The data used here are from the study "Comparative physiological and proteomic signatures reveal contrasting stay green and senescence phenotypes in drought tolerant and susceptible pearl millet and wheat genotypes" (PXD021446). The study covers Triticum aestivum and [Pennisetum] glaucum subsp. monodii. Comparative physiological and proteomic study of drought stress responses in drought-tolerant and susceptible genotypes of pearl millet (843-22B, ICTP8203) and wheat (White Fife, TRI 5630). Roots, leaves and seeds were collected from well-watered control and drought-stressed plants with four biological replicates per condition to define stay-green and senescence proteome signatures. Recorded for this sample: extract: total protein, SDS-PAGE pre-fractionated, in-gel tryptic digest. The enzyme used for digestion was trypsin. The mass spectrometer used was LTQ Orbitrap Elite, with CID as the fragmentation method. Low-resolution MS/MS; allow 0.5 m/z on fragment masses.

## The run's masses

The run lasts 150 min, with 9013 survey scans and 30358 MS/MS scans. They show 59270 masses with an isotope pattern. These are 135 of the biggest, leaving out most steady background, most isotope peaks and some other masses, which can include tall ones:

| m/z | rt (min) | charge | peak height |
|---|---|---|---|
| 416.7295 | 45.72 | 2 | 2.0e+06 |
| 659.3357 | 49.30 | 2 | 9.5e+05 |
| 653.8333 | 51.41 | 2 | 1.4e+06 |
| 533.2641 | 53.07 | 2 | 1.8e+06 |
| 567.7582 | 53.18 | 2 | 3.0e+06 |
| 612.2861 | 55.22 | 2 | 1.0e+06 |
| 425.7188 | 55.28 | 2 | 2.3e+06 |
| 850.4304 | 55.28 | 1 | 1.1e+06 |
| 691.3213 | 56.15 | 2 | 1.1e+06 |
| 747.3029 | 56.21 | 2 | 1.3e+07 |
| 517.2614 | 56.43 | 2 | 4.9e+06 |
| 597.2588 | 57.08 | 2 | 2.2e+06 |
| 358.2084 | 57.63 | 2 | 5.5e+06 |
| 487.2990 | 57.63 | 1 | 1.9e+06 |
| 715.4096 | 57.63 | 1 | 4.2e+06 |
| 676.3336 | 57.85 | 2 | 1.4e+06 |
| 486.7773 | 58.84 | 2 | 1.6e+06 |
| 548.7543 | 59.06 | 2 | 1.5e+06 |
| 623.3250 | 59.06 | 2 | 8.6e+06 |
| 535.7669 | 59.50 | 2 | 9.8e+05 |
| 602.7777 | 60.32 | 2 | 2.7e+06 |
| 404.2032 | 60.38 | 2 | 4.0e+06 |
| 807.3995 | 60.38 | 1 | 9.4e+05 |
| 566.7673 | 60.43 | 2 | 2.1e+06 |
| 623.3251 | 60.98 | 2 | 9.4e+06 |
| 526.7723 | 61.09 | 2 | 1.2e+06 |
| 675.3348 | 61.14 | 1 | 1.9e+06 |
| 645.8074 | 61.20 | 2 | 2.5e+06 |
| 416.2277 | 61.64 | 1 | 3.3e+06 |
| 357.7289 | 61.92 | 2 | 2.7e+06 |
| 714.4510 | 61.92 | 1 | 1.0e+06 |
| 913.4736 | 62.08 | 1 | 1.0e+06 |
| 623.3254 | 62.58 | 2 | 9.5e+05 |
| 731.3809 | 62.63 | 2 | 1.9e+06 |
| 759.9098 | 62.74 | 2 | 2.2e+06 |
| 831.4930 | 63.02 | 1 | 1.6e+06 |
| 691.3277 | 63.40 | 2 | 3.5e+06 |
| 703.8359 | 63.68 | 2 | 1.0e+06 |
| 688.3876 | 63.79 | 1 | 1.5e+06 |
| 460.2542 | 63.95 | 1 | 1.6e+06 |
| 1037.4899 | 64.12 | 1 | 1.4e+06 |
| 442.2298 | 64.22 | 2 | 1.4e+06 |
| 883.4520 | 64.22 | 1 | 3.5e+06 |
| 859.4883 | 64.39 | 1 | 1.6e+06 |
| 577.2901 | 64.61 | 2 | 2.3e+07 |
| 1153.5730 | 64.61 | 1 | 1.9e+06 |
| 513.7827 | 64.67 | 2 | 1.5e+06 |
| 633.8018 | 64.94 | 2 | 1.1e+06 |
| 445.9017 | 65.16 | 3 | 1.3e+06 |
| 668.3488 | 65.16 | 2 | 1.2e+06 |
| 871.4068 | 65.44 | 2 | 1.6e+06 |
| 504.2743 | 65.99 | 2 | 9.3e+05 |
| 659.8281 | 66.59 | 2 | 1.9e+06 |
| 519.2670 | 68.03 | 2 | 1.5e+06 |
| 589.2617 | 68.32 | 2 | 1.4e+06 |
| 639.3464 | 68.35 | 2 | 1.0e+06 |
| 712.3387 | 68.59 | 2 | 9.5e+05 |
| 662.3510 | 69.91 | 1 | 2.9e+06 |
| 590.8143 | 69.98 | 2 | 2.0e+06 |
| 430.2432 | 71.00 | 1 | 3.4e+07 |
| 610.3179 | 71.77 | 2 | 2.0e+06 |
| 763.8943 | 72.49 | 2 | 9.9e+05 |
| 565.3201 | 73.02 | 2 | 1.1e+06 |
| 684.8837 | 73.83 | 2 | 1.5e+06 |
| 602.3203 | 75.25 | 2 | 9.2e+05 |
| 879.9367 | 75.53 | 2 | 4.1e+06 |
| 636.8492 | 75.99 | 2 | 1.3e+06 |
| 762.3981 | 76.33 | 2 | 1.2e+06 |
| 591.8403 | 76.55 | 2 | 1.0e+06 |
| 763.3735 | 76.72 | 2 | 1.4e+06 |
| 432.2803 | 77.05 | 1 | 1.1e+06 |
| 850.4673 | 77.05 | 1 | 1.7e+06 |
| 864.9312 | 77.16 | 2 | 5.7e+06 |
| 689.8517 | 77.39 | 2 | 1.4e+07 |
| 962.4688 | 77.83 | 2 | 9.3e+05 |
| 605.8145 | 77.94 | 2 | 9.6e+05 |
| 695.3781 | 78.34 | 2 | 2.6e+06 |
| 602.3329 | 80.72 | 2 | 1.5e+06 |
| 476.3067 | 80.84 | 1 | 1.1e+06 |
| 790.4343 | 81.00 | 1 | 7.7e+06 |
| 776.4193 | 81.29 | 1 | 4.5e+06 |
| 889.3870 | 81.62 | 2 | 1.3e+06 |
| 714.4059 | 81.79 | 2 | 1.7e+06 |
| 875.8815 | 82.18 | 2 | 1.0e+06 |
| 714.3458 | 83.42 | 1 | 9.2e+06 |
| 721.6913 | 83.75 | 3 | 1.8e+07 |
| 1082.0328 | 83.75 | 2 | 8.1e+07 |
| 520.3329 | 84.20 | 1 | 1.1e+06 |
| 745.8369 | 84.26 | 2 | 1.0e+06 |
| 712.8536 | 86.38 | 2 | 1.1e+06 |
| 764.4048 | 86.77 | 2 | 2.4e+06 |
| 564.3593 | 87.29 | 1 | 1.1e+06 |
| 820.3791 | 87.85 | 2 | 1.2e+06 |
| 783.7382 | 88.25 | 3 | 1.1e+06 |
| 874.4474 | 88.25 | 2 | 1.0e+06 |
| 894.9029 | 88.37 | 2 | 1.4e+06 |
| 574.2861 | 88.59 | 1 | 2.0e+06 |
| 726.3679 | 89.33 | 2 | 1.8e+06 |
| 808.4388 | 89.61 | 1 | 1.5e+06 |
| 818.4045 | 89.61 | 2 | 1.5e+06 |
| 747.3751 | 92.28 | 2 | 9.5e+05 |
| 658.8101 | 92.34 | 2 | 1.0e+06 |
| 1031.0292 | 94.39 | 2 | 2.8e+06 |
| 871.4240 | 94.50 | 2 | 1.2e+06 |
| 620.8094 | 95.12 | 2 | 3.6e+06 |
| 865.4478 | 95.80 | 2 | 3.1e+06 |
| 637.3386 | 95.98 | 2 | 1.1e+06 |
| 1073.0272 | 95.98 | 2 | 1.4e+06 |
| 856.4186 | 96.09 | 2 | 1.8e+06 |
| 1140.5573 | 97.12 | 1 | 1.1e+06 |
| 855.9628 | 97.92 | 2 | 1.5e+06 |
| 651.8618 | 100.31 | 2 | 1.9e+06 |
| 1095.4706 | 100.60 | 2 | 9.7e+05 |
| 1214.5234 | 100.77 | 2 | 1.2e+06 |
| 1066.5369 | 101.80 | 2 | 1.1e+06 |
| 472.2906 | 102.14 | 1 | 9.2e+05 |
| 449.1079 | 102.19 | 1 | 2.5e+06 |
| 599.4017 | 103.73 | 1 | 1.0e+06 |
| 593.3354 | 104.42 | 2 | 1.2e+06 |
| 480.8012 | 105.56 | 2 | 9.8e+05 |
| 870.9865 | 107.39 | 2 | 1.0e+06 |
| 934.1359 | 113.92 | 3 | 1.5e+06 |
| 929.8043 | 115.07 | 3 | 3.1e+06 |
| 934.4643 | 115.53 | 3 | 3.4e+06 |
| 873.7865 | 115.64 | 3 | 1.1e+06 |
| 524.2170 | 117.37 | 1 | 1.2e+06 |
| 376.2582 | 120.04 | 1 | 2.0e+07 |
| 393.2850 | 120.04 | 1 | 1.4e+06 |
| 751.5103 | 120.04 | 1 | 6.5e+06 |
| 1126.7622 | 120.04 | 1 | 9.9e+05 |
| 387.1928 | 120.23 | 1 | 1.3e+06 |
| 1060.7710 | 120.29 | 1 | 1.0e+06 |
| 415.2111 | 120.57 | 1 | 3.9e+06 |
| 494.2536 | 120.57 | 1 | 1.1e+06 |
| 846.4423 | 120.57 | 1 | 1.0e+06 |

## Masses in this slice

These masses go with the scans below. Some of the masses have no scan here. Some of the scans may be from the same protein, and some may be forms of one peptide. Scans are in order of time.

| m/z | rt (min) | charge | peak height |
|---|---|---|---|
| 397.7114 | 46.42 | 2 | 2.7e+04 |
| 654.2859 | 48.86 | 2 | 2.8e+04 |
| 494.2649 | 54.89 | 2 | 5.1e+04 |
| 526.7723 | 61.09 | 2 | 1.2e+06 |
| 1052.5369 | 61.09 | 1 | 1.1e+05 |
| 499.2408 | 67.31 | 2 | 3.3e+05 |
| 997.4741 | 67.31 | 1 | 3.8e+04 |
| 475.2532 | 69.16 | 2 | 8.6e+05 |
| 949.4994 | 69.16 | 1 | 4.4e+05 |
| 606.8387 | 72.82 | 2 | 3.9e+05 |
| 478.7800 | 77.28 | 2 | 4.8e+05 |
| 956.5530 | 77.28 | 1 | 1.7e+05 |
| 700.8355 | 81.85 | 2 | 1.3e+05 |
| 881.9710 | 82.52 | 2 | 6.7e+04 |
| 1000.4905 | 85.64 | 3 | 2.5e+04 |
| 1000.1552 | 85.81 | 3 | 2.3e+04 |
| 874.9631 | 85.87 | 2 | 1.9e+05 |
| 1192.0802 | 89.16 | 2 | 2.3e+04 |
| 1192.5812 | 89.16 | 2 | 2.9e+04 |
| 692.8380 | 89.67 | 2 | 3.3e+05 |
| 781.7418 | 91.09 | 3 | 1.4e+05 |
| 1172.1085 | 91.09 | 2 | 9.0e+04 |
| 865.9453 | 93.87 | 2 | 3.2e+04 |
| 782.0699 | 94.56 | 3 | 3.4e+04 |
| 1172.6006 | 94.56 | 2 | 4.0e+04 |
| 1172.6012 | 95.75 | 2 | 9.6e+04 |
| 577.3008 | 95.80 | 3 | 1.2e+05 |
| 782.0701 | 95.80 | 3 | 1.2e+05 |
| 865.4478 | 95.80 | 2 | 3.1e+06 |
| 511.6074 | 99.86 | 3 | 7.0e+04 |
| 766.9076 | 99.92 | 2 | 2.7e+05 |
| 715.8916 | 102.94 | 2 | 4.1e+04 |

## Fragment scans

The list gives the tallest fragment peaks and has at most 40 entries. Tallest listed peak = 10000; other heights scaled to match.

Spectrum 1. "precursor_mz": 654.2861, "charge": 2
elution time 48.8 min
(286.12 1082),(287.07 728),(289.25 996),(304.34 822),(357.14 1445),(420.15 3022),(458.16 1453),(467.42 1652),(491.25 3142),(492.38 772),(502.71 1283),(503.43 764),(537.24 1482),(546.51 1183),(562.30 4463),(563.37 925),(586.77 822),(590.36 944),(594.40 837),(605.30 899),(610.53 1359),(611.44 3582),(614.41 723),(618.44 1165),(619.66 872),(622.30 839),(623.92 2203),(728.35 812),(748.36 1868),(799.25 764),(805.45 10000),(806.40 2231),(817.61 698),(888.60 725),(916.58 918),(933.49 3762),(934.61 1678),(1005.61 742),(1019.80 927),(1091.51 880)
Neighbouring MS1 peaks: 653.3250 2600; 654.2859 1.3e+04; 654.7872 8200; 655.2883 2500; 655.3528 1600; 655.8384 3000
Fragment ions:
y3 289.25
y4 420.15
y5 491.25
y6 562.30
y8 748.36
y9 805.45
y10 933.49
y10²⁺ 467.42
y11²⁺ 502.71
y12 1091.51
y12²⁺ 546.51
b3 304.34
b9 817.61
b10 888.60
b3-H2O 286.12
b4-H2O 357.14
b8-H2O 728.35
b9-H2O 799.25
y5 M+1 492.38
y6 M+1 563.37
y9 M+1 806.40
y10 M+1 934.61
Top candidate: SESAQGDAAAMGGR - almost certain
Protein: T-complex protein 1 subunit eta (CFC21_087470, A0A9R1IH87, Triticum aestivum)

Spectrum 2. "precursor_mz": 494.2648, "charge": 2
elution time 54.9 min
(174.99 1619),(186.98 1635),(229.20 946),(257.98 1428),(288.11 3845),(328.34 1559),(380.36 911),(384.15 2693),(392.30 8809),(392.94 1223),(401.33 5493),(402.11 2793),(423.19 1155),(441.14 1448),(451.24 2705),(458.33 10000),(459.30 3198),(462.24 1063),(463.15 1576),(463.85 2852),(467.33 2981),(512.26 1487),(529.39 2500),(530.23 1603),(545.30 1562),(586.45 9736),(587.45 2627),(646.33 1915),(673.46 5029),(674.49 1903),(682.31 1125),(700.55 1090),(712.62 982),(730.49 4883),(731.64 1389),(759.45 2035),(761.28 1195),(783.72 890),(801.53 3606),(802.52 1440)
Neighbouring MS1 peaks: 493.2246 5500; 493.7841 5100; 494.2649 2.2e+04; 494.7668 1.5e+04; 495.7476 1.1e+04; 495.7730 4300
Fragment ions:
y2 288.11
y3 401.33
y4 458.33
y5 529.39
y6 586.45
y7 673.46
y8 730.49
y9 801.53
b2 186.98
b5-H2O 384.15
b6-H2O 441.14
b7-H2O 512.26
b9-H2O 682.31
y6 M+1 587.45
y7 M+1 674.49
y8 M+1 731.64
y9 M+1 802.52
Top candidate: ADAGSGAGIIR - almost certain
Protein: a variant or close relative of Peroxidase (CFC21_095871, A0A9R1MXU9, Triticum aestivum)

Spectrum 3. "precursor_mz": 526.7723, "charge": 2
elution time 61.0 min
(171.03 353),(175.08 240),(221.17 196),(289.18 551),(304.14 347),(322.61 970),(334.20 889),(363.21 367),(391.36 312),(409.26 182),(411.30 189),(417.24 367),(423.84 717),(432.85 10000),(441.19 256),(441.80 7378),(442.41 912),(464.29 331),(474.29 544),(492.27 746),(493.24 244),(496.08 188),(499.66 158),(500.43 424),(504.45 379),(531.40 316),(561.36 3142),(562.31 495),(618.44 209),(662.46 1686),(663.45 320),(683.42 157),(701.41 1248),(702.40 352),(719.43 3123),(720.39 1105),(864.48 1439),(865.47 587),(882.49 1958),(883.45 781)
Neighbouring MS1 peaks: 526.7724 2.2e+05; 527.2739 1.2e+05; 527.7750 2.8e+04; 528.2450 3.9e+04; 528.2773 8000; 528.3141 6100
Fragment ions:
y1 175.08
y2 304.14
y3 417.24
y4 504.45
y5 561.36
y6 662.46
y7 719.43
y8 882.49
y8²⁺ 441.80
b2 171.03
b3 334.20
b4 391.36
b5 492.27
y7-H2O 701.41
y8-H2O 864.48
y8-H2O²⁺ 432.85
b5-H2O 474.29
b6-H2O 531.40
b7-H2O 618.44
a4 363.21
a5 464.29
b5 M+1 493.24
y5 M+1 562.31
y6 M+1 663.45
y7 M+1 720.39
y8 M+1 883.45
Top candidate: GIYGTGSLER - almost certain
Protein: glutathione transferase (LOC123089438, A0A3B6IWK3, Triticum aestivum)

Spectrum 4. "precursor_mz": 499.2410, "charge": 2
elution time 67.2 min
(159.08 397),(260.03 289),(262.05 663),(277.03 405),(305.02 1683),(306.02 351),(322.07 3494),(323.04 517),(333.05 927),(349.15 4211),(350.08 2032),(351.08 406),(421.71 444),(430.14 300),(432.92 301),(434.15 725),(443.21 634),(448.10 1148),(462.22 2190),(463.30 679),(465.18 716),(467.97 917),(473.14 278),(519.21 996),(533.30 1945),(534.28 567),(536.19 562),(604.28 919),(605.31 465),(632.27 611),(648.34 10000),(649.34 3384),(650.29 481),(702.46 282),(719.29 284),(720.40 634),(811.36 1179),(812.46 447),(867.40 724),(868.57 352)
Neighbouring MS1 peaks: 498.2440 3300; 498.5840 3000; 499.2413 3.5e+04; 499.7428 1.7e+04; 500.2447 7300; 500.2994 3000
Fragment ions:
y2 262.05
y3 349.15
y4 462.22
y5 533.30
y6 648.34
y7 811.36
b2 350.08
b3 465.18
b4 536.19
b3-NH3 448.10
b4-NH3 519.21
b5-NH3 632.27
b6-NH3 719.29
a2 322.07
b2 M+1 351.08
y4 M+1 463.30
y5 M+1 534.28
y7 M+1 812.46
Top candidate: WYDAISSR - almost certain
Protein: glutathione transferase (LOC123089438, A0A3B6IWK3, Triticum aestivum)

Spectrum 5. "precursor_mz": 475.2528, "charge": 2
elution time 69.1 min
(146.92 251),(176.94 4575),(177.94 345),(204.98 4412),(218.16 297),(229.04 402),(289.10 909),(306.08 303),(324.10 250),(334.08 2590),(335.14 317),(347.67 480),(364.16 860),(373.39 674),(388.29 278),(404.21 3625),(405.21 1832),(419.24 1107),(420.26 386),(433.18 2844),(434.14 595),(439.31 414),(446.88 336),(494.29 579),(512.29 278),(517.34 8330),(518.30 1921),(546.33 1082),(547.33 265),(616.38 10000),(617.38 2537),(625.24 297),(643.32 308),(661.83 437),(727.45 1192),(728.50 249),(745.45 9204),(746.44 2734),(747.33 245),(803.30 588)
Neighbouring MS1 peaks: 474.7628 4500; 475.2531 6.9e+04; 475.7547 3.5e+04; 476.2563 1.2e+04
Fragment ions:
y1 146.92
y2 218.16
y3 289.10
y4 404.21
y5 517.34
y6 616.38
y7 745.45
y7²⁺ 373.39
y8²⁺ 446.88
b2 204.98
b3 334.08
b4 433.18
b5 546.33
b8 803.30
y7-H2O 727.45
y7-H2O²⁺ 364.16
b6-H2O 643.32
a2 176.94
a3 306.08
b4 M+1 434.14
y5 M+1 518.30
b5 M+1 547.33
y6 M+1 617.38
y7 M+1 746.44
Top candidate: GFEVIDAAK - almost certain
Protein: Peroxidase (CFC21_095871, A0A9R1MXU9, Triticum aestivum)

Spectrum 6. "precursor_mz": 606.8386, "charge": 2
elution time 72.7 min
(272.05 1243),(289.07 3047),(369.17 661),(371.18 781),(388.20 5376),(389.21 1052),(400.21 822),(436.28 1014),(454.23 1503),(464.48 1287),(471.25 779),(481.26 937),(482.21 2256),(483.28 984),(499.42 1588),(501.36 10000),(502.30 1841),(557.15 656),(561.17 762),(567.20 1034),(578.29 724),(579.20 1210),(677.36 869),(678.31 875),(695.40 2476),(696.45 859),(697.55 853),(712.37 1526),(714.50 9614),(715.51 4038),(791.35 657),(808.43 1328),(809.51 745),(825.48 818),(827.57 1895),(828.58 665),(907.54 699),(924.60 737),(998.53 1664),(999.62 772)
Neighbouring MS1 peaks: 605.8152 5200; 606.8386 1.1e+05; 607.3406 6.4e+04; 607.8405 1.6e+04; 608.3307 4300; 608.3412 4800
Fragment ions:
y2 289.07
y3 388.20
y4 501.36
y6 714.50
y7 827.57
y9 998.53
b3 272.05
b5 499.42
b7 712.37
b8 825.48
y3-NH3 371.18
b4-NH3 369.17
b5-H2O 481.26
b5-NH3 482.21
b7-NH3 695.40
b8-NH3 808.43
b9-NH3 907.54
y3 M+1 389.21
y4 M+1 502.30
b7-NH3 M+1 696.45
y6 M+1 715.51
y7 M+1 828.58
y9 M+1 999.62
Top candidate: VDGNLNVLVNR - almost certain
Protein: Peroxidase (CFC21_095871, A0A9R1MXU9, Triticum aestivum)

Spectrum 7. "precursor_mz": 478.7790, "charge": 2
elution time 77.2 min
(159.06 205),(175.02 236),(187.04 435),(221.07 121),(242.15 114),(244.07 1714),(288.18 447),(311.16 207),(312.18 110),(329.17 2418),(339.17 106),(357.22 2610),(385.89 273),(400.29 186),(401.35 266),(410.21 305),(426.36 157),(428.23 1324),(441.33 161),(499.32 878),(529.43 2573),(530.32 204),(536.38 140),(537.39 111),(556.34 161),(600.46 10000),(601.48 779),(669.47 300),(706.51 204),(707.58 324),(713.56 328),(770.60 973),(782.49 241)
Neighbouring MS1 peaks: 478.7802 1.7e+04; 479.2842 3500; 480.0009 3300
Fragment ions:
y2 288.18
y3 401.35
y5 529.43
y6 600.46
y7 713.56
y8 770.60
y8²⁺ 385.89
b2 187.04
b3 244.07
b4 357.22
b5 428.23
b6 499.32
b7 556.34
b8 669.47
b9 782.49
b5-H2O 410.21
a2 159.06
a4 329.17
y5 M+1 530.32
y6 M+1 601.48
Top candidate: DAGIAAGLIR - almost certain
Protein: Peroxidase (CFC21_095871, A0A9R1MXU9, Triticum aestivum)

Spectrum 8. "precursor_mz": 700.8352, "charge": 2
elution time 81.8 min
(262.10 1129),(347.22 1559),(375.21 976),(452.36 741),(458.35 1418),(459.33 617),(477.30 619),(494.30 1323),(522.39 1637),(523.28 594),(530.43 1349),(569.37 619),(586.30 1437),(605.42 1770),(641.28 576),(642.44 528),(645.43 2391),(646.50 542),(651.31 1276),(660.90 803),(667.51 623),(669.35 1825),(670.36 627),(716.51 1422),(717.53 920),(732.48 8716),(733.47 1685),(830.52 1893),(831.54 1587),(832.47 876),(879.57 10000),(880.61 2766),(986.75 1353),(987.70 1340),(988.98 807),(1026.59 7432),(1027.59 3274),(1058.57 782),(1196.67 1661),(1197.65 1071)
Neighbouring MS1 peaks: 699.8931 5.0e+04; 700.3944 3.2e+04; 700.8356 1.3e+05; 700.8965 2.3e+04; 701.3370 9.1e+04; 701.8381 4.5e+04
Fragment ions:
y4 530.43
y5 645.43
y6 732.48
y7 879.57
y8 1026.59
y10 1196.67
b3 262.10
b4 375.21
b5 522.39
b6 669.35
b6-H2O 651.31
a4 347.22
a5 494.30
b5 M+1 523.28
y5 M+1 646.50
b6 M+1 670.36
y6 M+1 733.47
y7 M+1 880.61
y8 M+1 1027.59
y10 M+1 1197.65
Top candidate: GM(ox)GLFFSDNQLR - almost certain
Protein: Peroxidase (CFC21_095871, A0A9R1MXU9, Triticum aestivum)

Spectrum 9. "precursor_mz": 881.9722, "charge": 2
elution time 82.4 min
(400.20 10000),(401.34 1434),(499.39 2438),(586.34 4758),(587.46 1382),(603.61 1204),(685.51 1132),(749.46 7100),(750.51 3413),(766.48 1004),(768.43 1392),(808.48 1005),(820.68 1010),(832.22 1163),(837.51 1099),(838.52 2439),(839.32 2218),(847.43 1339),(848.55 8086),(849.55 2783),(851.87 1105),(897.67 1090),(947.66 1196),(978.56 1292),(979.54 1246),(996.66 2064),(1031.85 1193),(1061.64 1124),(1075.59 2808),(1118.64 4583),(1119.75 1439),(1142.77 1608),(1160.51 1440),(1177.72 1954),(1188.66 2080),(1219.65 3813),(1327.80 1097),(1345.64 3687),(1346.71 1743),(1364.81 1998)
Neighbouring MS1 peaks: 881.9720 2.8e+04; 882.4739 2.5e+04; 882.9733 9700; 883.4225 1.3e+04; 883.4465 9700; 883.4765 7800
Fragment ions:
y4 400.20
y5 499.39
y6 586.34
y7 749.46
y8 848.55
y9 947.66
y10 1061.64
y11 1118.64
y12 1219.65
b11 1177.72
b10-H2O 996.66
y4 M+1 401.34
y6 M+1 587.46
y7 M+1 750.51
y8 M+1 849.55
y11 M+1 1119.75
Top candidate: ESITLTGNVVYSVPAGR - almost certain
Protein: a variant or close relative of Peroxidase (CFC21_095871, A0A9R1MXU9, Triticum aestivum)

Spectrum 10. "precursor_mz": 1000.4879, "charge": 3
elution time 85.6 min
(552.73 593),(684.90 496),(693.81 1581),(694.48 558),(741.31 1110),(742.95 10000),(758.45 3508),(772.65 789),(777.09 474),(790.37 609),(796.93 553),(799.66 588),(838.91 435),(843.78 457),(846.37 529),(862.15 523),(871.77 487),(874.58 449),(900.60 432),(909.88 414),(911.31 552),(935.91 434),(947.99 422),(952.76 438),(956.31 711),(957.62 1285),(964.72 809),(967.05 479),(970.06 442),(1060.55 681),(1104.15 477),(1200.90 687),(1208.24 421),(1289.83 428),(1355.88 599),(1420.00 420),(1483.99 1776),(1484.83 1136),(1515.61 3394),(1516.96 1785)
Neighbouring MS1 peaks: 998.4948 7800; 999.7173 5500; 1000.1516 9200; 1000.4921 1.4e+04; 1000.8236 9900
Fragment ions:
y6 772.65
y7 843.78
y11 1289.83
y13 1483.99
y17²⁺ 970.06
b8 874.58
b10 1060.55
b14 1515.61
b14²⁺ 758.45
y13 M+1 1484.83
Top candidate: DGSISREEDANNNLPPPTFTAQQLIDR picked at isotope +1 - more likely than not
Protein: Peroxidase (CFC21_095871, A0A9R1MXU9, Triticum aestivum), if the peptide is right

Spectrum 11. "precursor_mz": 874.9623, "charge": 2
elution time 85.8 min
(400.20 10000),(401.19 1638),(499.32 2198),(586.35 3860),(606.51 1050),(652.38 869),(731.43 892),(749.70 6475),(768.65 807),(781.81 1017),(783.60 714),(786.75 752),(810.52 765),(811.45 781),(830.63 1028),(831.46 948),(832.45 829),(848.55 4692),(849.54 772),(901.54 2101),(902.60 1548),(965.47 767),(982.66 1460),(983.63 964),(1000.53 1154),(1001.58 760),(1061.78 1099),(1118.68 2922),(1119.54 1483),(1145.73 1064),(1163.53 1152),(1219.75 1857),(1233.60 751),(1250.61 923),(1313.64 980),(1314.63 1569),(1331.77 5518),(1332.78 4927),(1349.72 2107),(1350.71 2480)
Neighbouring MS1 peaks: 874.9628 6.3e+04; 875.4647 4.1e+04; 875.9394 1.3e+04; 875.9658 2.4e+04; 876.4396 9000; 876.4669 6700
Fragment ions:
y4 400.20
y5 499.32
y6 586.35
y8 848.55
y10 1061.78
y11 1118.68
y12 1219.75
y13 1332.78
b9 901.54
b10 1000.53
b11 1163.53
b12 1250.61
b13 1349.72
y7-H2O 731.43
b10-H2O 982.66
b12-NH3 1233.60
b13-H2O 1331.77
y4 M+1 401.19
y8 M+1 849.54
b9 M+1 902.60
b10-H2O M+1 983.63
b10 M+1 1001.58
y11 M+1 1119.54
Top candidate: DSITLTGNVVYSVPAGR - almost certain
Protein: Peroxidase (CFC21_095871, A0A9R1MXU9, Triticum aestivum)

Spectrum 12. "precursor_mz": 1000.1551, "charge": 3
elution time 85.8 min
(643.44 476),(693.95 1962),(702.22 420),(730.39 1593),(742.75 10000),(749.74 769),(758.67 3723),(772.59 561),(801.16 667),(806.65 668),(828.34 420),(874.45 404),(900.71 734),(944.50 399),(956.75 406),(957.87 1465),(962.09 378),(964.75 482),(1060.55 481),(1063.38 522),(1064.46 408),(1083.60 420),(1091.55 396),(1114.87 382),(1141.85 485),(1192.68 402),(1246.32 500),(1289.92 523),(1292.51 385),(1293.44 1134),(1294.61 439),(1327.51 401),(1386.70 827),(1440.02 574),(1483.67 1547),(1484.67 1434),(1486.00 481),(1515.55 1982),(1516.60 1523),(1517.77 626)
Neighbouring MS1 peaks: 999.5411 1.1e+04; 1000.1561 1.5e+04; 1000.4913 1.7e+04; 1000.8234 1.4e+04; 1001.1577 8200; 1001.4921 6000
Fragment ions:
y6 772.59
y8 944.50
y9 1091.55
y10 1192.68
y12 1386.70
y12²⁺ 693.95
y13 1483.67
y13²⁺ 742.75
y19²⁺ 1063.38
b8 874.45
b10 1060.55
b14 1515.55
b14²⁺ 758.67
y13 M+1 1484.67
b14 M+1 1516.60
Top candidate: DGSISREEDANNNLPPPTFTAQQLIDR - highly likely
Protein: Peroxidase (CFC21_095871, A0A9R1MXU9, Triticum aestivum)

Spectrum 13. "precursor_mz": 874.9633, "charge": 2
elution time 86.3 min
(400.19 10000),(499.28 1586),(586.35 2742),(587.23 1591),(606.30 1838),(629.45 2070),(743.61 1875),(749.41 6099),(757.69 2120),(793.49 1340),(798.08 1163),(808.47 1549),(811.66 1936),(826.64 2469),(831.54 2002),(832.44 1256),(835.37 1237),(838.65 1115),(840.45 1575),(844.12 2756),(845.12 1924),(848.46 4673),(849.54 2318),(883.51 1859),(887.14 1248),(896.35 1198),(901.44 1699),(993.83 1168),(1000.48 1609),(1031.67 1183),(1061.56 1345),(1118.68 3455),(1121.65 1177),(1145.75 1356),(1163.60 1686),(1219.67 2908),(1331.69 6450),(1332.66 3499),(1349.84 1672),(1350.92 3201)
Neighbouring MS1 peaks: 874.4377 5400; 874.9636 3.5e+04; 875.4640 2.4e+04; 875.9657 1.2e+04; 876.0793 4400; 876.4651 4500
Same precursor as scan 11. Shared peaks include that scan's b13, y4, y5, y6, y8, y10, y11 and y12.
Fragment ions:
y4 400.19
y5 499.28
y6 586.35
y7 749.41
y8 848.46
y10 1061.56
y11 1118.68
y12 1219.67
b9 901.44
b10 1000.48
b11 1163.60
b13 1349.84
y16-H2O²⁺ 808.47
b9-H2O 883.51
b13-H2O 1331.69
y8 M+1 849.54
Top candidate: DSITLTGNVVYSVPAGR - almost certain
Protein: Peroxidase (CFC21_095871, A0A9R1MXU9, Triticum aestivum)

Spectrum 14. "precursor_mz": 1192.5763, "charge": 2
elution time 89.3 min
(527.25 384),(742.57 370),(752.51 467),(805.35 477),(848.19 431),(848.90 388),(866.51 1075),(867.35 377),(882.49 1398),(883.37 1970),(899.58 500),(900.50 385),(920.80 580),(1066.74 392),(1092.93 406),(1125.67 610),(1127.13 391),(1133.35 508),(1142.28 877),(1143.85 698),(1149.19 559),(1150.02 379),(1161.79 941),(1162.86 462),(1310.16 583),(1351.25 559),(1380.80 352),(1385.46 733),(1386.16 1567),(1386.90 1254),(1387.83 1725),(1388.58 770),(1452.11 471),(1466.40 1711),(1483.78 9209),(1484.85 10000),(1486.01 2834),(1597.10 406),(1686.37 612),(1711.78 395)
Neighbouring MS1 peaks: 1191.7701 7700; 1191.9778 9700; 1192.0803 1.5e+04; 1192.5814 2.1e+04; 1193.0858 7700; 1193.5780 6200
Fragment ions:
y12 1386.90
y13 1483.78
y13²⁺ 742.57
b8-H2O 882.49
b8-NH3 883.37
a16 1711.78
y13 M+1 1484.85
Top candidate: EEDANNNLPPPTFTAQQLIDR picked at isotope +1 - less likely or EEDANNNLPPPTFTAQ(deam)QLIDR - less likely or EEDANNNLPPPTFTAQQ(deam)LIDR - less likely
Protein: Peroxidase (CFC21_095871, A0A9R1MXU9, Triticum aestivum), if the peptide is right

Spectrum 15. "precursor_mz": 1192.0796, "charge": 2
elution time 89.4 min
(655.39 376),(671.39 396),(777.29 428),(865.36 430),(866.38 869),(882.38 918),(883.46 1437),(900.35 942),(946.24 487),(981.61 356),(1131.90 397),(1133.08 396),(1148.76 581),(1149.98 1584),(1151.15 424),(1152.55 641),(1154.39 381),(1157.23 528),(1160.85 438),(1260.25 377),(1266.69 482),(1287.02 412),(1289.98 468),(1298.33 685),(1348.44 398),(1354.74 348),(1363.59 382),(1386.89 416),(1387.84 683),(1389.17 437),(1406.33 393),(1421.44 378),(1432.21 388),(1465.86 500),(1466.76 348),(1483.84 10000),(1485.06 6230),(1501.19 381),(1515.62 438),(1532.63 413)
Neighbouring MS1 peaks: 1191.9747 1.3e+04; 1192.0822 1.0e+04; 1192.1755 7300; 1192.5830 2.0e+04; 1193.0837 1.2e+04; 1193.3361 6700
Relative to scan 12, the neutral mass is about 615.30 Da lighter. Shared peaks include scan 12's y12 and y13. Shifted by that mass: that scan's b14 to 900.35 (b8 here).
Fragment ions:
y12 1386.89
y13 1483.84
b8 900.35
y13-H2O 1465.86
b6-H2O 655.39
b8-H2O 882.38
b8-NH3 883.46
Top candidate: EEDANNNLPPPTFTAQQLIDR - about even
Protein: Peroxidase (CFC21_095871, A0A9R1MXU9, Triticum aestivum), if the peptide is right

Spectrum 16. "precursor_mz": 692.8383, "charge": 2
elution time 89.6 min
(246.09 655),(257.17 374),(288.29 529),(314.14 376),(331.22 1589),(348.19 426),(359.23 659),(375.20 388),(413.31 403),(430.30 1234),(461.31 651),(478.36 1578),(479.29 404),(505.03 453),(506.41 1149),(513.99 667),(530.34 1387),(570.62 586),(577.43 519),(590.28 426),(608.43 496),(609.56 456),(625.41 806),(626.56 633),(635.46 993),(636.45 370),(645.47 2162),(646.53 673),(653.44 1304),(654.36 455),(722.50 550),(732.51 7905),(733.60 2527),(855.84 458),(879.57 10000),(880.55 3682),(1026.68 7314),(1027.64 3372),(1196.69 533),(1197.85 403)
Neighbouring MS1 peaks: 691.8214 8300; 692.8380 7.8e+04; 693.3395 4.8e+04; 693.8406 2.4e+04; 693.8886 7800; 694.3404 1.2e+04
Relative to scan 8, this peptide measures about 15.99 Da lighter. The peaks in common include scan 8's y4, y5, y6, y7, y8 and y10. Shifted by that mass: that scan's b3 to 246.09, b4 to 359.23, b5 to 506.41, b6 to 653.44.
Fragment ions:
y2 288.29
y4 530.34
y5 645.47
y6 732.51
y7 879.57
y8 1026.68
y8²⁺ 513.99
y9²⁺ 570.62
y10 1196.69
b3 246.09
b4 359.23
b5 506.41
b6 653.44
b6-H2O 635.46
b7-H2O 722.50
a4 331.22
a5 478.36
a6 625.41
b6-H2O M+1 636.45
y5 M+1 646.53
b6 M+1 654.36
y6 M+1 733.60
y7 M+1 880.55
y8 M+1 1027.64
y10 M+1 1197.85
Top candidate: GMGLFFSDNQLR - almost certain
Protein: Peroxidase (CFC21_095871, A0A9R1MXU9, Triticum aestivum)

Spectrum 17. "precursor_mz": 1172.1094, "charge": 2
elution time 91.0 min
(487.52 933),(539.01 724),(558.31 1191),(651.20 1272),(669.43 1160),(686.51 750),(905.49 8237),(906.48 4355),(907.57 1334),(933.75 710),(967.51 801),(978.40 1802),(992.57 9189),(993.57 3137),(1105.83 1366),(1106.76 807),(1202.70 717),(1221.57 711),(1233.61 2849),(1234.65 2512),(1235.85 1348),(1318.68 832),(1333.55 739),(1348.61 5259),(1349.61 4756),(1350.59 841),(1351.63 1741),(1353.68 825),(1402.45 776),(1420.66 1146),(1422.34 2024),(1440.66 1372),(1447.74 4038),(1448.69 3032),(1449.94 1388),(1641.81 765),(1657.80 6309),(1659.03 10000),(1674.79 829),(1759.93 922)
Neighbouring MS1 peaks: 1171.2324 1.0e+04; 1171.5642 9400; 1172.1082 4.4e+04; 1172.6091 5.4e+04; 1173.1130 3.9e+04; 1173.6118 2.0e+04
Fragment ions:
y4 487.52
y5 558.31
y8 905.49
y9 992.57
y10 1105.83
y12 1233.61
y13 1348.61
y14 1447.74
y16 1657.80
b6 686.51
b13 1351.63
b6-NH3 669.43
b9-NH3 978.40
b12-NH3 1221.57
b13-H2O 1333.55
b14-H2O 1420.66
a9 967.51
y8 M+1 906.48
y9 M+1 993.57
y10 M+1 1106.76
y12 M+1 1234.65
y13 M+1 1349.61
y14 M+1 1448.69
Top candidate: IWNGNTPIVDAGLSPSYAAQLR - highly likely
Protein: Peroxidase (CFC21_095871, A0A9R1MXU9, Triticum aestivum)

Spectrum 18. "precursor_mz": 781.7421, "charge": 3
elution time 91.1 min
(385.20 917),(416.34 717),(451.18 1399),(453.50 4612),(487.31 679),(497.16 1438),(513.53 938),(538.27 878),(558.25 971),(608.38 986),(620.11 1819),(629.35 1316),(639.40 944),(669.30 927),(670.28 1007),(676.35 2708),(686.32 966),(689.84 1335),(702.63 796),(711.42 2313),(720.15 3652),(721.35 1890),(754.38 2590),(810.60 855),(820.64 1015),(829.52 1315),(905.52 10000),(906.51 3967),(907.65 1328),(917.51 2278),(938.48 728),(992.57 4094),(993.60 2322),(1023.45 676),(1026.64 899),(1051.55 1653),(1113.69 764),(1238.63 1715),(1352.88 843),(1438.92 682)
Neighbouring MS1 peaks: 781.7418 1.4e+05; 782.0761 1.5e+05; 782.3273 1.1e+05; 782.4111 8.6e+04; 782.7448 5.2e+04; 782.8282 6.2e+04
Same neutral mass as scan 17, in a different charge state and at about the same time. Shared peaks include scan 17's b6, y4, y5, y8 and y9.
Fragment ions:
y3 416.34
y4 487.31
y5 558.25
y6 721.35
y8 905.52
y8²⁺ 453.50
y9 992.57
y16²⁺ 829.52
b6 686.32
b12 1238.63
b12²⁺ 620.11
b13²⁺ 676.35
b14 1438.92
b14²⁺ 720.15
y12-H2O²⁺ 608.38
y16-H2O²⁺ 820.64
b6-NH3 669.30
y8 M+1 906.51
y9 M+1 993.60
Top candidate: IWNGNTPIVDAGLSPSYAAQLR - highly likely
Protein: Peroxidase (CFC21_095871, A0A9R1MXU9, Triticum aestivum)

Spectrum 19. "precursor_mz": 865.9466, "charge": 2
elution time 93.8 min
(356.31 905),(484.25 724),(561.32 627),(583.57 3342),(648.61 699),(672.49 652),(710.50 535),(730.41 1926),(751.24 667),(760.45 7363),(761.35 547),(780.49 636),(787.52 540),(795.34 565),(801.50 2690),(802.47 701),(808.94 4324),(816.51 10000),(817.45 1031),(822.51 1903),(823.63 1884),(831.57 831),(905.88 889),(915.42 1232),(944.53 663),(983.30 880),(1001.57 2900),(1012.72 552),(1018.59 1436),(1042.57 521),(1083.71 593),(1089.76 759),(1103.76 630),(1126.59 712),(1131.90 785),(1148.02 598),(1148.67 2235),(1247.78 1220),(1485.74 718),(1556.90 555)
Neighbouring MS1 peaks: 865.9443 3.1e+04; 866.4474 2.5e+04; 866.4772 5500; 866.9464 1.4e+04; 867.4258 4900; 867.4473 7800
Fragment ions:
y5 561.32
y6 648.61
y8 816.51
y9 944.53
y10 1001.57
y11 1148.67
y12 1247.78
y16²⁺ 808.94
b4 356.31
b5 484.25
b6 583.57
b7 730.41
b8 787.52
b9 915.42
b10 1012.72
b11 1083.71
b15 1485.74
b16 1556.90
y8 M+1 817.45
Top candidate: (carb)-AAGLQVFGQPASTDVAR - highly likely
Protein: glutathione transferase (LOC123089438, A0A3B6IWK3, Triticum aestivum)

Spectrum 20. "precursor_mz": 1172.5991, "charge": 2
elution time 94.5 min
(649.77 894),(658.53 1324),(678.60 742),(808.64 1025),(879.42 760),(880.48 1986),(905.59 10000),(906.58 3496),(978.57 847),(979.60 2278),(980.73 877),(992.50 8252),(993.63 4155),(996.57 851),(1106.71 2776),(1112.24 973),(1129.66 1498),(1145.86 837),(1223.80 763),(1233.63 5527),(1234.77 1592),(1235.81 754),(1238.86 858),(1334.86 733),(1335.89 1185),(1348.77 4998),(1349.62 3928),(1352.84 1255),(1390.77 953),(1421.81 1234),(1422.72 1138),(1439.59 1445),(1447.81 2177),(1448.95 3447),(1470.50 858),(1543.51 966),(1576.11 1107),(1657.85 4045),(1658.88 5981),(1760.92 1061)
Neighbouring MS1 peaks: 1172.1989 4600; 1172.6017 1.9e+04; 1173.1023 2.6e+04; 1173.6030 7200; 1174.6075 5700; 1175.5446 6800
Against scan 17, the neutral mass is about 0.98 Da heavier. Recurring here: that scan's y8, y9, y12, y13, y14 and y16.
Fragment ions:
y7 808.64
y8 905.59
y9 992.50
y12 1233.63
y13 1348.77
y14 1447.81
y16 1657.85
b9 996.57
b13 1352.84
b14 1439.59
b8-H2O 879.42
b8-NH3 880.48
b9-H2O 978.57
b9-NH3 979.60
b13-H2O 1334.86
b14-H2O 1421.81
y8 M+1 906.58
b9-NH3 M+1 980.73
y9 M+1 993.63
y12 M+1 1234.77
y13 M+1 1349.62
Top candidate: IWN(deam)GNTPIVDAGLSPSYAAQLR - about even or IWNGN(deam)TPIVDAGLSPSYAAQLR - less likely
The doubt is over which residue is modified.
Protein: Peroxidase (CFC21_095871, A0A9R1MXU9, Triticum aestivum), if the peptide is right

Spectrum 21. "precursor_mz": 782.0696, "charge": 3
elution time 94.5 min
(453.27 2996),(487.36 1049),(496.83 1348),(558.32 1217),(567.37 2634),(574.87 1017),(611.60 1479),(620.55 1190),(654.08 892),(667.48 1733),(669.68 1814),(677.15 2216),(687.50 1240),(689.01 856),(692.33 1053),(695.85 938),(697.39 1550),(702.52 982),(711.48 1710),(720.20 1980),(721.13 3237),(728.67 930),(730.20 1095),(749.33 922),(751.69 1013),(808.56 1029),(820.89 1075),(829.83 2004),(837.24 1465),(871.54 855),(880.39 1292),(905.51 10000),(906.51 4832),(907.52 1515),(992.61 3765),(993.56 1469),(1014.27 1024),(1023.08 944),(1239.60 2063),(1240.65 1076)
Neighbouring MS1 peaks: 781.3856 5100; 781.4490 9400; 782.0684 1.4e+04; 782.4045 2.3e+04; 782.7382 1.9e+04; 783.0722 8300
Relative to scan 18, the neutral mass is about 0.98 Da heavier. Recurring here: that scan's b12²⁺, y4, y5, y8, y8²⁺, y9 and y16²⁺.
Fragment ions:
y4 487.36
y5 558.32
y7 808.56
y8 905.51
y8²⁺ 453.27
y9 992.61
y9²⁺ 496.83
y16²⁺ 829.83
y20²⁺ 1023.08
b6 687.50
b12 1239.60
b12²⁺ 620.55
b13²⁺ 677.15
b14-H2O²⁺ 711.48
b8-NH3 or y17²⁺ 880.39
y8 M+1 906.51
y9 M+1 993.56
b12 M+1 1240.65
Top candidate: IWN(deam)GNTPIVDAGLSPSYAAQLR - about even or IWNGN(deam)TPIVDAGLSPSYAAQLR - less likely
The doubt is over which residue is modified.
Protein: Peroxidase (CFC21_095871, A0A9R1MXU9, Triticum aestivum), if the peptide is right

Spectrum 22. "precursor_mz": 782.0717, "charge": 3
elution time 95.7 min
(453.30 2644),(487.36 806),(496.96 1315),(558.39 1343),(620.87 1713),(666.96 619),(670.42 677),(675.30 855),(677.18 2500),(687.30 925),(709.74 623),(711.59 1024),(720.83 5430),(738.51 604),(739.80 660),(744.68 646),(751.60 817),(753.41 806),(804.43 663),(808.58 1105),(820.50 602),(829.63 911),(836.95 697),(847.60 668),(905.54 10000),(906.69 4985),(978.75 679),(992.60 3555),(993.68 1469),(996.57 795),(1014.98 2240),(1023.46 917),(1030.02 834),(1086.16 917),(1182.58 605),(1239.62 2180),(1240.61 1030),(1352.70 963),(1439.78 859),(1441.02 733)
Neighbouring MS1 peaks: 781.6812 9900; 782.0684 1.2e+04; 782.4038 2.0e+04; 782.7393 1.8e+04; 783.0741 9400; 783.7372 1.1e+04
Against scan 18, this peptide measures about 0.99 Da heavier. The peaks in common include scan 18's y4, y5, y8, y8²⁺, y9 and y16²⁺.
Fragment ions:
y4 487.36
y5 558.39
y7 808.58
y8 905.54
y8²⁺ 453.30
y9 992.60
y9²⁺ 496.96
y13²⁺ 675.30
y16²⁺ 829.63
y20²⁺ 1023.46
b6 687.30
b9 996.57
b11 1182.58
b12 1239.62
b13 1352.70
b13²⁺ 677.18
b14 1439.78
b14²⁺ 720.83
y16-H2O²⁺ 820.50
b6-NH3 670.42
b14-H2O²⁺ 711.59
y8 M+1 906.69
y9 M+1 993.68
b12 M+1 1240.61
Top candidate: IWN(deam)GNTPIVDAGLSPSYAAQLR - more likely than not or IWNGN(deam)TPIVDAGLSPSYAAQLR - less likely
The doubt is over which residue is modified.
Protein: Peroxidase (CFC21_095871, A0A9R1MXU9, Triticum aestivum)

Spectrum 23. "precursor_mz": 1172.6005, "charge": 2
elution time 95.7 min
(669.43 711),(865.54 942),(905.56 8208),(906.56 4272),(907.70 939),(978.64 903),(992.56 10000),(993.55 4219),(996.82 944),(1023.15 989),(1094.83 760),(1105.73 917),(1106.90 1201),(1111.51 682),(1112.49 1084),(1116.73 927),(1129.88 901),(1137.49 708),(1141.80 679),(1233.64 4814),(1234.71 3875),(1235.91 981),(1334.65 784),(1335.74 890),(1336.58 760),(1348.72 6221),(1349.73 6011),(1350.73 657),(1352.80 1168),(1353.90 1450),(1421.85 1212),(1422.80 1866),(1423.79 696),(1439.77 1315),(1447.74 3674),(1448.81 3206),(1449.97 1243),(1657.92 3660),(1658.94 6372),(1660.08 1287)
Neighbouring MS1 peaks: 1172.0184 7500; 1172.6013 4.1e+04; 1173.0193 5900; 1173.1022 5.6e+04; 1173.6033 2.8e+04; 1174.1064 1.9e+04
Against scan 17, this peptide measures about 0.98 Da heavier. The peaks in common include scan 17's y8, y9, y10, y12, y13, y14 and y16.
Fragment ions:
y8 905.56
y9 992.56
y10 1105.73
y12 1233.64
y13 1348.72
y14 1447.74
y16 1657.92
y20²⁺ 1023.15
b10 1111.51
b13 1352.80
b14 1439.77
b6-H2O 669.43
b9-H2O 978.64
b13-H2O 1334.65
b13-NH3 1335.74
b14-H2O 1421.85
b14-NH3 1422.80
y8 M+1 906.56
y9 M+1 993.55
y12 M+1 1234.71
b13-NH3 M+1 1336.58
y13 M+1 1349.73
b14-NH3 M+1 1423.79
y14 M+1 1448.81
Top candidate: IWN(deam)GNTPIVDAGLSPSYAAQLR - more likely than not or IWNGN(deam)TPIVDAGLSPSYAAQLR - less likely
The doubt is over which residue is modified.
Protein: Peroxidase (CFC21_095871, A0A9R1MXU9, Triticum aestivum)

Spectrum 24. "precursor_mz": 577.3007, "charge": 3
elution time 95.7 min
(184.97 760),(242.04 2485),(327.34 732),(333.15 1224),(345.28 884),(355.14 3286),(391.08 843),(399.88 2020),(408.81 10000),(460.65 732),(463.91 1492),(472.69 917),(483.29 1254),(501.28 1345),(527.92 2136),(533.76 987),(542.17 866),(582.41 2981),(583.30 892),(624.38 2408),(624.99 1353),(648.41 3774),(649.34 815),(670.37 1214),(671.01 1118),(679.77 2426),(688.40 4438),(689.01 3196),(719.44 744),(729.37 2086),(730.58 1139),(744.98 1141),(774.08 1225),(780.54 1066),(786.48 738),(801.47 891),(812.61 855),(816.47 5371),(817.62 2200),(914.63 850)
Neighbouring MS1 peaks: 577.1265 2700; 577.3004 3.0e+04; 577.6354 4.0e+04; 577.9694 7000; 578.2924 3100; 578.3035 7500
Fragment ions:
y3 345.28
y6 648.41
y7 719.44
y8 816.47
y8²⁺ 408.81
y9²⁺ 472.69
y10²⁺ 501.28
y12²⁺ 624.38
y13²⁺ 688.40
y14²⁺ 744.98
b2 184.97
b3 242.04
b4 355.14
b5 483.29
b6 582.41
b7 729.37
b8 786.48
b9 914.63
b11²⁺ 542.17
y8-H2O²⁺ 399.88
y9-H2O²⁺ 463.91
b6 M+1 583.30
y6 M+1 649.34
y8 M+1 817.62
Top candidate: (ac)-AAGLQVFGQPASTDVAR - almost certain
Protein: glutathione transferase (LOC123089438, A0A3B6IWK3, Triticum aestivum)

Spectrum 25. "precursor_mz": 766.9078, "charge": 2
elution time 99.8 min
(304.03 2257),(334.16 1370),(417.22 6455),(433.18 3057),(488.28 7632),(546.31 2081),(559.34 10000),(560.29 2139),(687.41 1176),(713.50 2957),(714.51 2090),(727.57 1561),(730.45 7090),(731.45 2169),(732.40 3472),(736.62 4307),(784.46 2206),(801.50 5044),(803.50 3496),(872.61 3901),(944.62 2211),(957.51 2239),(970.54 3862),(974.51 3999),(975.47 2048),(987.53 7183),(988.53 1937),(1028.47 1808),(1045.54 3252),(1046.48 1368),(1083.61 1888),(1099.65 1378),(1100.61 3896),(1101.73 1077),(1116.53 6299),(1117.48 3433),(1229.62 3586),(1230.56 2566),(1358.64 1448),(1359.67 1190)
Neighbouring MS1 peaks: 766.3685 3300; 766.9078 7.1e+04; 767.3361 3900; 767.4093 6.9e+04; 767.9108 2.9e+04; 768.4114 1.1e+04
Relative to scan 5, this peptide measures about 583.31 Da heavier. Recurring here: that scan's b3, b4, b5 and b8. Shifted by that mass: that scan's y1 to 730.45 (y6 here), y2 to 801.50 (y7 here), y3 to 872.61 (y8 here), y4 to 987.53 (y9 here), y5 to 1100.61 (y10 here).
Fragment ions:
y2 304.03
y3 417.22
y4 488.28
y5 559.34
y6 730.45
y7 801.50
y8 872.61
y9 987.53
y10 1100.61
b3 334.16
b4 433.18
b5 546.31
b7 732.40
b8 803.50
b9 974.51
b10 1045.54
b11 1116.53
b12 1229.62
b13 1358.64
y6-NH3 713.50
y7-NH3 784.46
y9-NH3 970.54
y10-NH3 1083.61
b9-NH3 957.51
b10-NH3 1028.47
b11-NH3 1099.65
y5 M+1 560.29
y6 M+1 731.45
b9 M+1 975.47
y9 M+1 988.53
b10 M+1 1046.48
y10 M+1 1101.73
b11 M+1 1117.48
b12 M+1 1230.56
b13 M+1 1359.67
Top candidate: GFEVIDAAK(carb)AALER - highly likely
Protein: Peroxidase (CFC21_095871, A0A9R1MXU9, Triticum aestivum)

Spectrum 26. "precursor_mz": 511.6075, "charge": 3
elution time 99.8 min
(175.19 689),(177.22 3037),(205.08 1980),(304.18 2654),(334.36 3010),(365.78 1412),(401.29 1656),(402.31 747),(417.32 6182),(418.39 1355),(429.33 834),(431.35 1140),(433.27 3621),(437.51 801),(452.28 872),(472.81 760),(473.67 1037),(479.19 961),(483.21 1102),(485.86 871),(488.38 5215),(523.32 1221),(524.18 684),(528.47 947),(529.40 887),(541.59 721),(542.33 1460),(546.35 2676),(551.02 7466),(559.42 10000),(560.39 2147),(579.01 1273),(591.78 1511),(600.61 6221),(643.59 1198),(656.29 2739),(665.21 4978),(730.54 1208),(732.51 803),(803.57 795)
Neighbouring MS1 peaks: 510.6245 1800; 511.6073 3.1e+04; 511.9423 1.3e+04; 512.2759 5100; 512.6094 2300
Same neutral mass as scan 25, in a different charge state and at about the same time. Recurring here: that scan's b5, b7, b8, y2, y3, y4, y5 and y6.
Fragment ions:
y1 175.19
y2 304.18
y3 417.32
y4 488.38
y5 559.42
y6 730.54
y6²⁺ 365.78
y7²⁺ 401.29
y10²⁺ 551.02
y11²⁺ 600.61
y12²⁺ 665.21
b2 205.08
b4 433.27
b5 546.35
b7 732.51
b8 803.57
b10²⁺ 523.32
a2 177.22
y3 M+1 418.39
y5 M+1 560.39
Top candidate: GFEVIDAAK(carb)AALER - highly likely
Protein: Peroxidase (CFC21_095871, A0A9R1MXU9, Triticum aestivum)

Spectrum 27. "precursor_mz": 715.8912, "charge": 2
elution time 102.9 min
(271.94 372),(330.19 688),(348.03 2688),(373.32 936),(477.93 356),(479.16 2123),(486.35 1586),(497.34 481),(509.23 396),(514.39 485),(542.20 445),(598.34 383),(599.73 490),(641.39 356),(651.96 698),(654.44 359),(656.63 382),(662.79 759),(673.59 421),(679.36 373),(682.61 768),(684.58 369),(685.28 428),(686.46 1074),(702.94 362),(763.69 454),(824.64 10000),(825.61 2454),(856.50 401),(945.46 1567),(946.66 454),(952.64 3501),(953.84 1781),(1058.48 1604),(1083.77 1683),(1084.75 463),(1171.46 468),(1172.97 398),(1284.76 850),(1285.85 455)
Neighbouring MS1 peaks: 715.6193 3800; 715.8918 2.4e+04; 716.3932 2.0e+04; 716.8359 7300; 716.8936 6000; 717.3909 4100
Fragment ions:
y3 373.32
y4 486.35
y7 824.64
y8 952.64
y9 1083.77
b3 348.03
b4 479.16
b8 945.46
b9 1058.48
b10 1171.46
b3-H2O 330.19
b11 or y11-NH3 1284.76
y7 M+1 825.61
y9 M+1 1084.75
Top candidate: (ac)-SSMMQPQIILLK - almost certain
Protein: T-complex protein 1 subunit eta (CFC21_087470, A0A9R1IH87, Triticum aestivum)

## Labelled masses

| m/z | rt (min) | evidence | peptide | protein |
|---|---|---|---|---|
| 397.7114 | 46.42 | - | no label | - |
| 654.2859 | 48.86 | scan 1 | SESAQGDAAAMGGR | T-complex protein 1 subunit eta (A0A9R1IH87) |
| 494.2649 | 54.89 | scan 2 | ADAGSGAGIIR | a variant or close relative of Peroxidase (A0A9R1MXU9) |
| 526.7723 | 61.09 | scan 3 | GIYGTGSLER | glutathione transferase (A0A3B6IWK3) |
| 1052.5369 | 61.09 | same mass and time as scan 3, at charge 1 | GIYGTGSLER | glutathione transferase (A0A3B6IWK3) |
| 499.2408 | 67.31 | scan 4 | WYDAISSR | glutathione transferase (A0A3B6IWK3) |
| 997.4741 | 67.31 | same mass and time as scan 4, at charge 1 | WYDAISSR | glutathione transferase (A0A3B6IWK3) |
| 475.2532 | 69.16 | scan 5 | GFEVIDAAK | Peroxidase (A0A9R1MXU9) |
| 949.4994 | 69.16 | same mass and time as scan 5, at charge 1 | GFEVIDAAK | Peroxidase (A0A9R1MXU9) |
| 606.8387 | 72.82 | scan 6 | VDGNLNVLVNR | Peroxidase (A0A9R1MXU9) |
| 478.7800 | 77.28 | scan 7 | DAGIAAGLIR | Peroxidase (A0A9R1MXU9) |
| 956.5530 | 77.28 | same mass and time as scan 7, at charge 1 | DAGIAAGLIR | Peroxidase (A0A9R1MXU9) |
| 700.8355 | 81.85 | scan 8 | GM(ox)GLFFSDNQLR | Peroxidase (A0A9R1MXU9) |
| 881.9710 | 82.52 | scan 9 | ESITLTGNVVYSVPAGR | a variant or close relative of Peroxidase (A0A9R1MXU9) |
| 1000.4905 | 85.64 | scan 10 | DGSISREEDANNNLPPPTFTAQQLIDR picked at isotope +1 (uncertain) | Peroxidase (A0A9R1MXU9), if the peptide is right |
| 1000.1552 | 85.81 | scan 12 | DGSISREEDANNNLPPPTFTAQQLIDR | Peroxidase (A0A9R1MXU9) |
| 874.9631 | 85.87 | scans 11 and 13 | DSITLTGNVVYSVPAGR | Peroxidase (A0A9R1MXU9) |
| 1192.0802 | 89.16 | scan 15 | EEDANNNLPPPTFTAQQLIDR (uncertain) | Peroxidase (A0A9R1MXU9), if the peptide is right |
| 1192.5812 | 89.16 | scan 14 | EEDANNNLPPPTFTAQQLIDR picked at isotope +1 (only a guess) | Peroxidase (A0A9R1MXU9), if the peptide is right |
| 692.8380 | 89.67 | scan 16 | GMGLFFSDNQLR | Peroxidase (A0A9R1MXU9) |
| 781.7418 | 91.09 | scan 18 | IWNGNTPIVDAGLSPSYAAQLR | Peroxidase (A0A9R1MXU9) |
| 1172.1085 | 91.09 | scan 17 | IWNGNTPIVDAGLSPSYAAQLR | Peroxidase (A0A9R1MXU9) |
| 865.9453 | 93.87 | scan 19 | (carb)-AAGLQVFGQPASTDVAR | glutathione transferase (A0A3B6IWK3) |
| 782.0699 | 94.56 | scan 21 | IWN(deam)GNTPIVDAGLSPSYAAQLR (uncertain) | Peroxidase (A0A9R1MXU9), if the peptide is right |
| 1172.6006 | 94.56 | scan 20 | IWN(deam)GNTPIVDAGLSPSYAAQLR (uncertain) | Peroxidase (A0A9R1MXU9), if the peptide is right |
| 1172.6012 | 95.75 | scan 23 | IWN(deam)GNTPIVDAGLSPSYAAQLR (site uncertain) | Peroxidase (A0A9R1MXU9) |
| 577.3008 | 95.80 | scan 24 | (ac)-AAGLQVFGQPASTDVAR | glutathione transferase (A0A3B6IWK3) |
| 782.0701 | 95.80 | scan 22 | IWN(deam)GNTPIVDAGLSPSYAAQLR (site uncertain) | Peroxidase (A0A9R1MXU9) |
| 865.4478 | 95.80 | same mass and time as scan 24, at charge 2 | (ac)-AAGLQVFGQPASTDVAR | glutathione transferase (A0A3B6IWK3) |
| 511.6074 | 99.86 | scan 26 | GFEVIDAAK(carb)AALER | Peroxidase (A0A9R1MXU9) |
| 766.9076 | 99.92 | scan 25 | GFEVIDAAK(carb)AALER | Peroxidase (A0A9R1MXU9) |
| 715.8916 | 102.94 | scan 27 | (ac)-SSMMQPQIILLK | T-complex protein 1 subunit eta (A0A9R1IH87) |

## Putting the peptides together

- Scans 1 and 27: 2 peptides of T-complex protein 1 subunit eta (CFC21_087470, A0A9R1IH87, Triticum aestivum). These scans cover residues 2-13 and 528-541 of its 557 residues.
- Scans 2, 5, 6, 7, 8, 9, 11, 12, 13, 16, 17, 18, 22, 23, 25 and 26: 10 peptides of Peroxidase (CFC21_095871, A0A9R1MXU9, Triticum aestivum) or of its close relatives. Scans 10, 14, 15, 20 and 21 may belong here too.
- Scans 3, 4, 19 and 24: 3 peptides of glutathione transferase (LOC123089438, A0A3B6IWK3, Triticum aestivum). These scans cover residues 2-18, 87-96 and 198-205 of its 223 residues.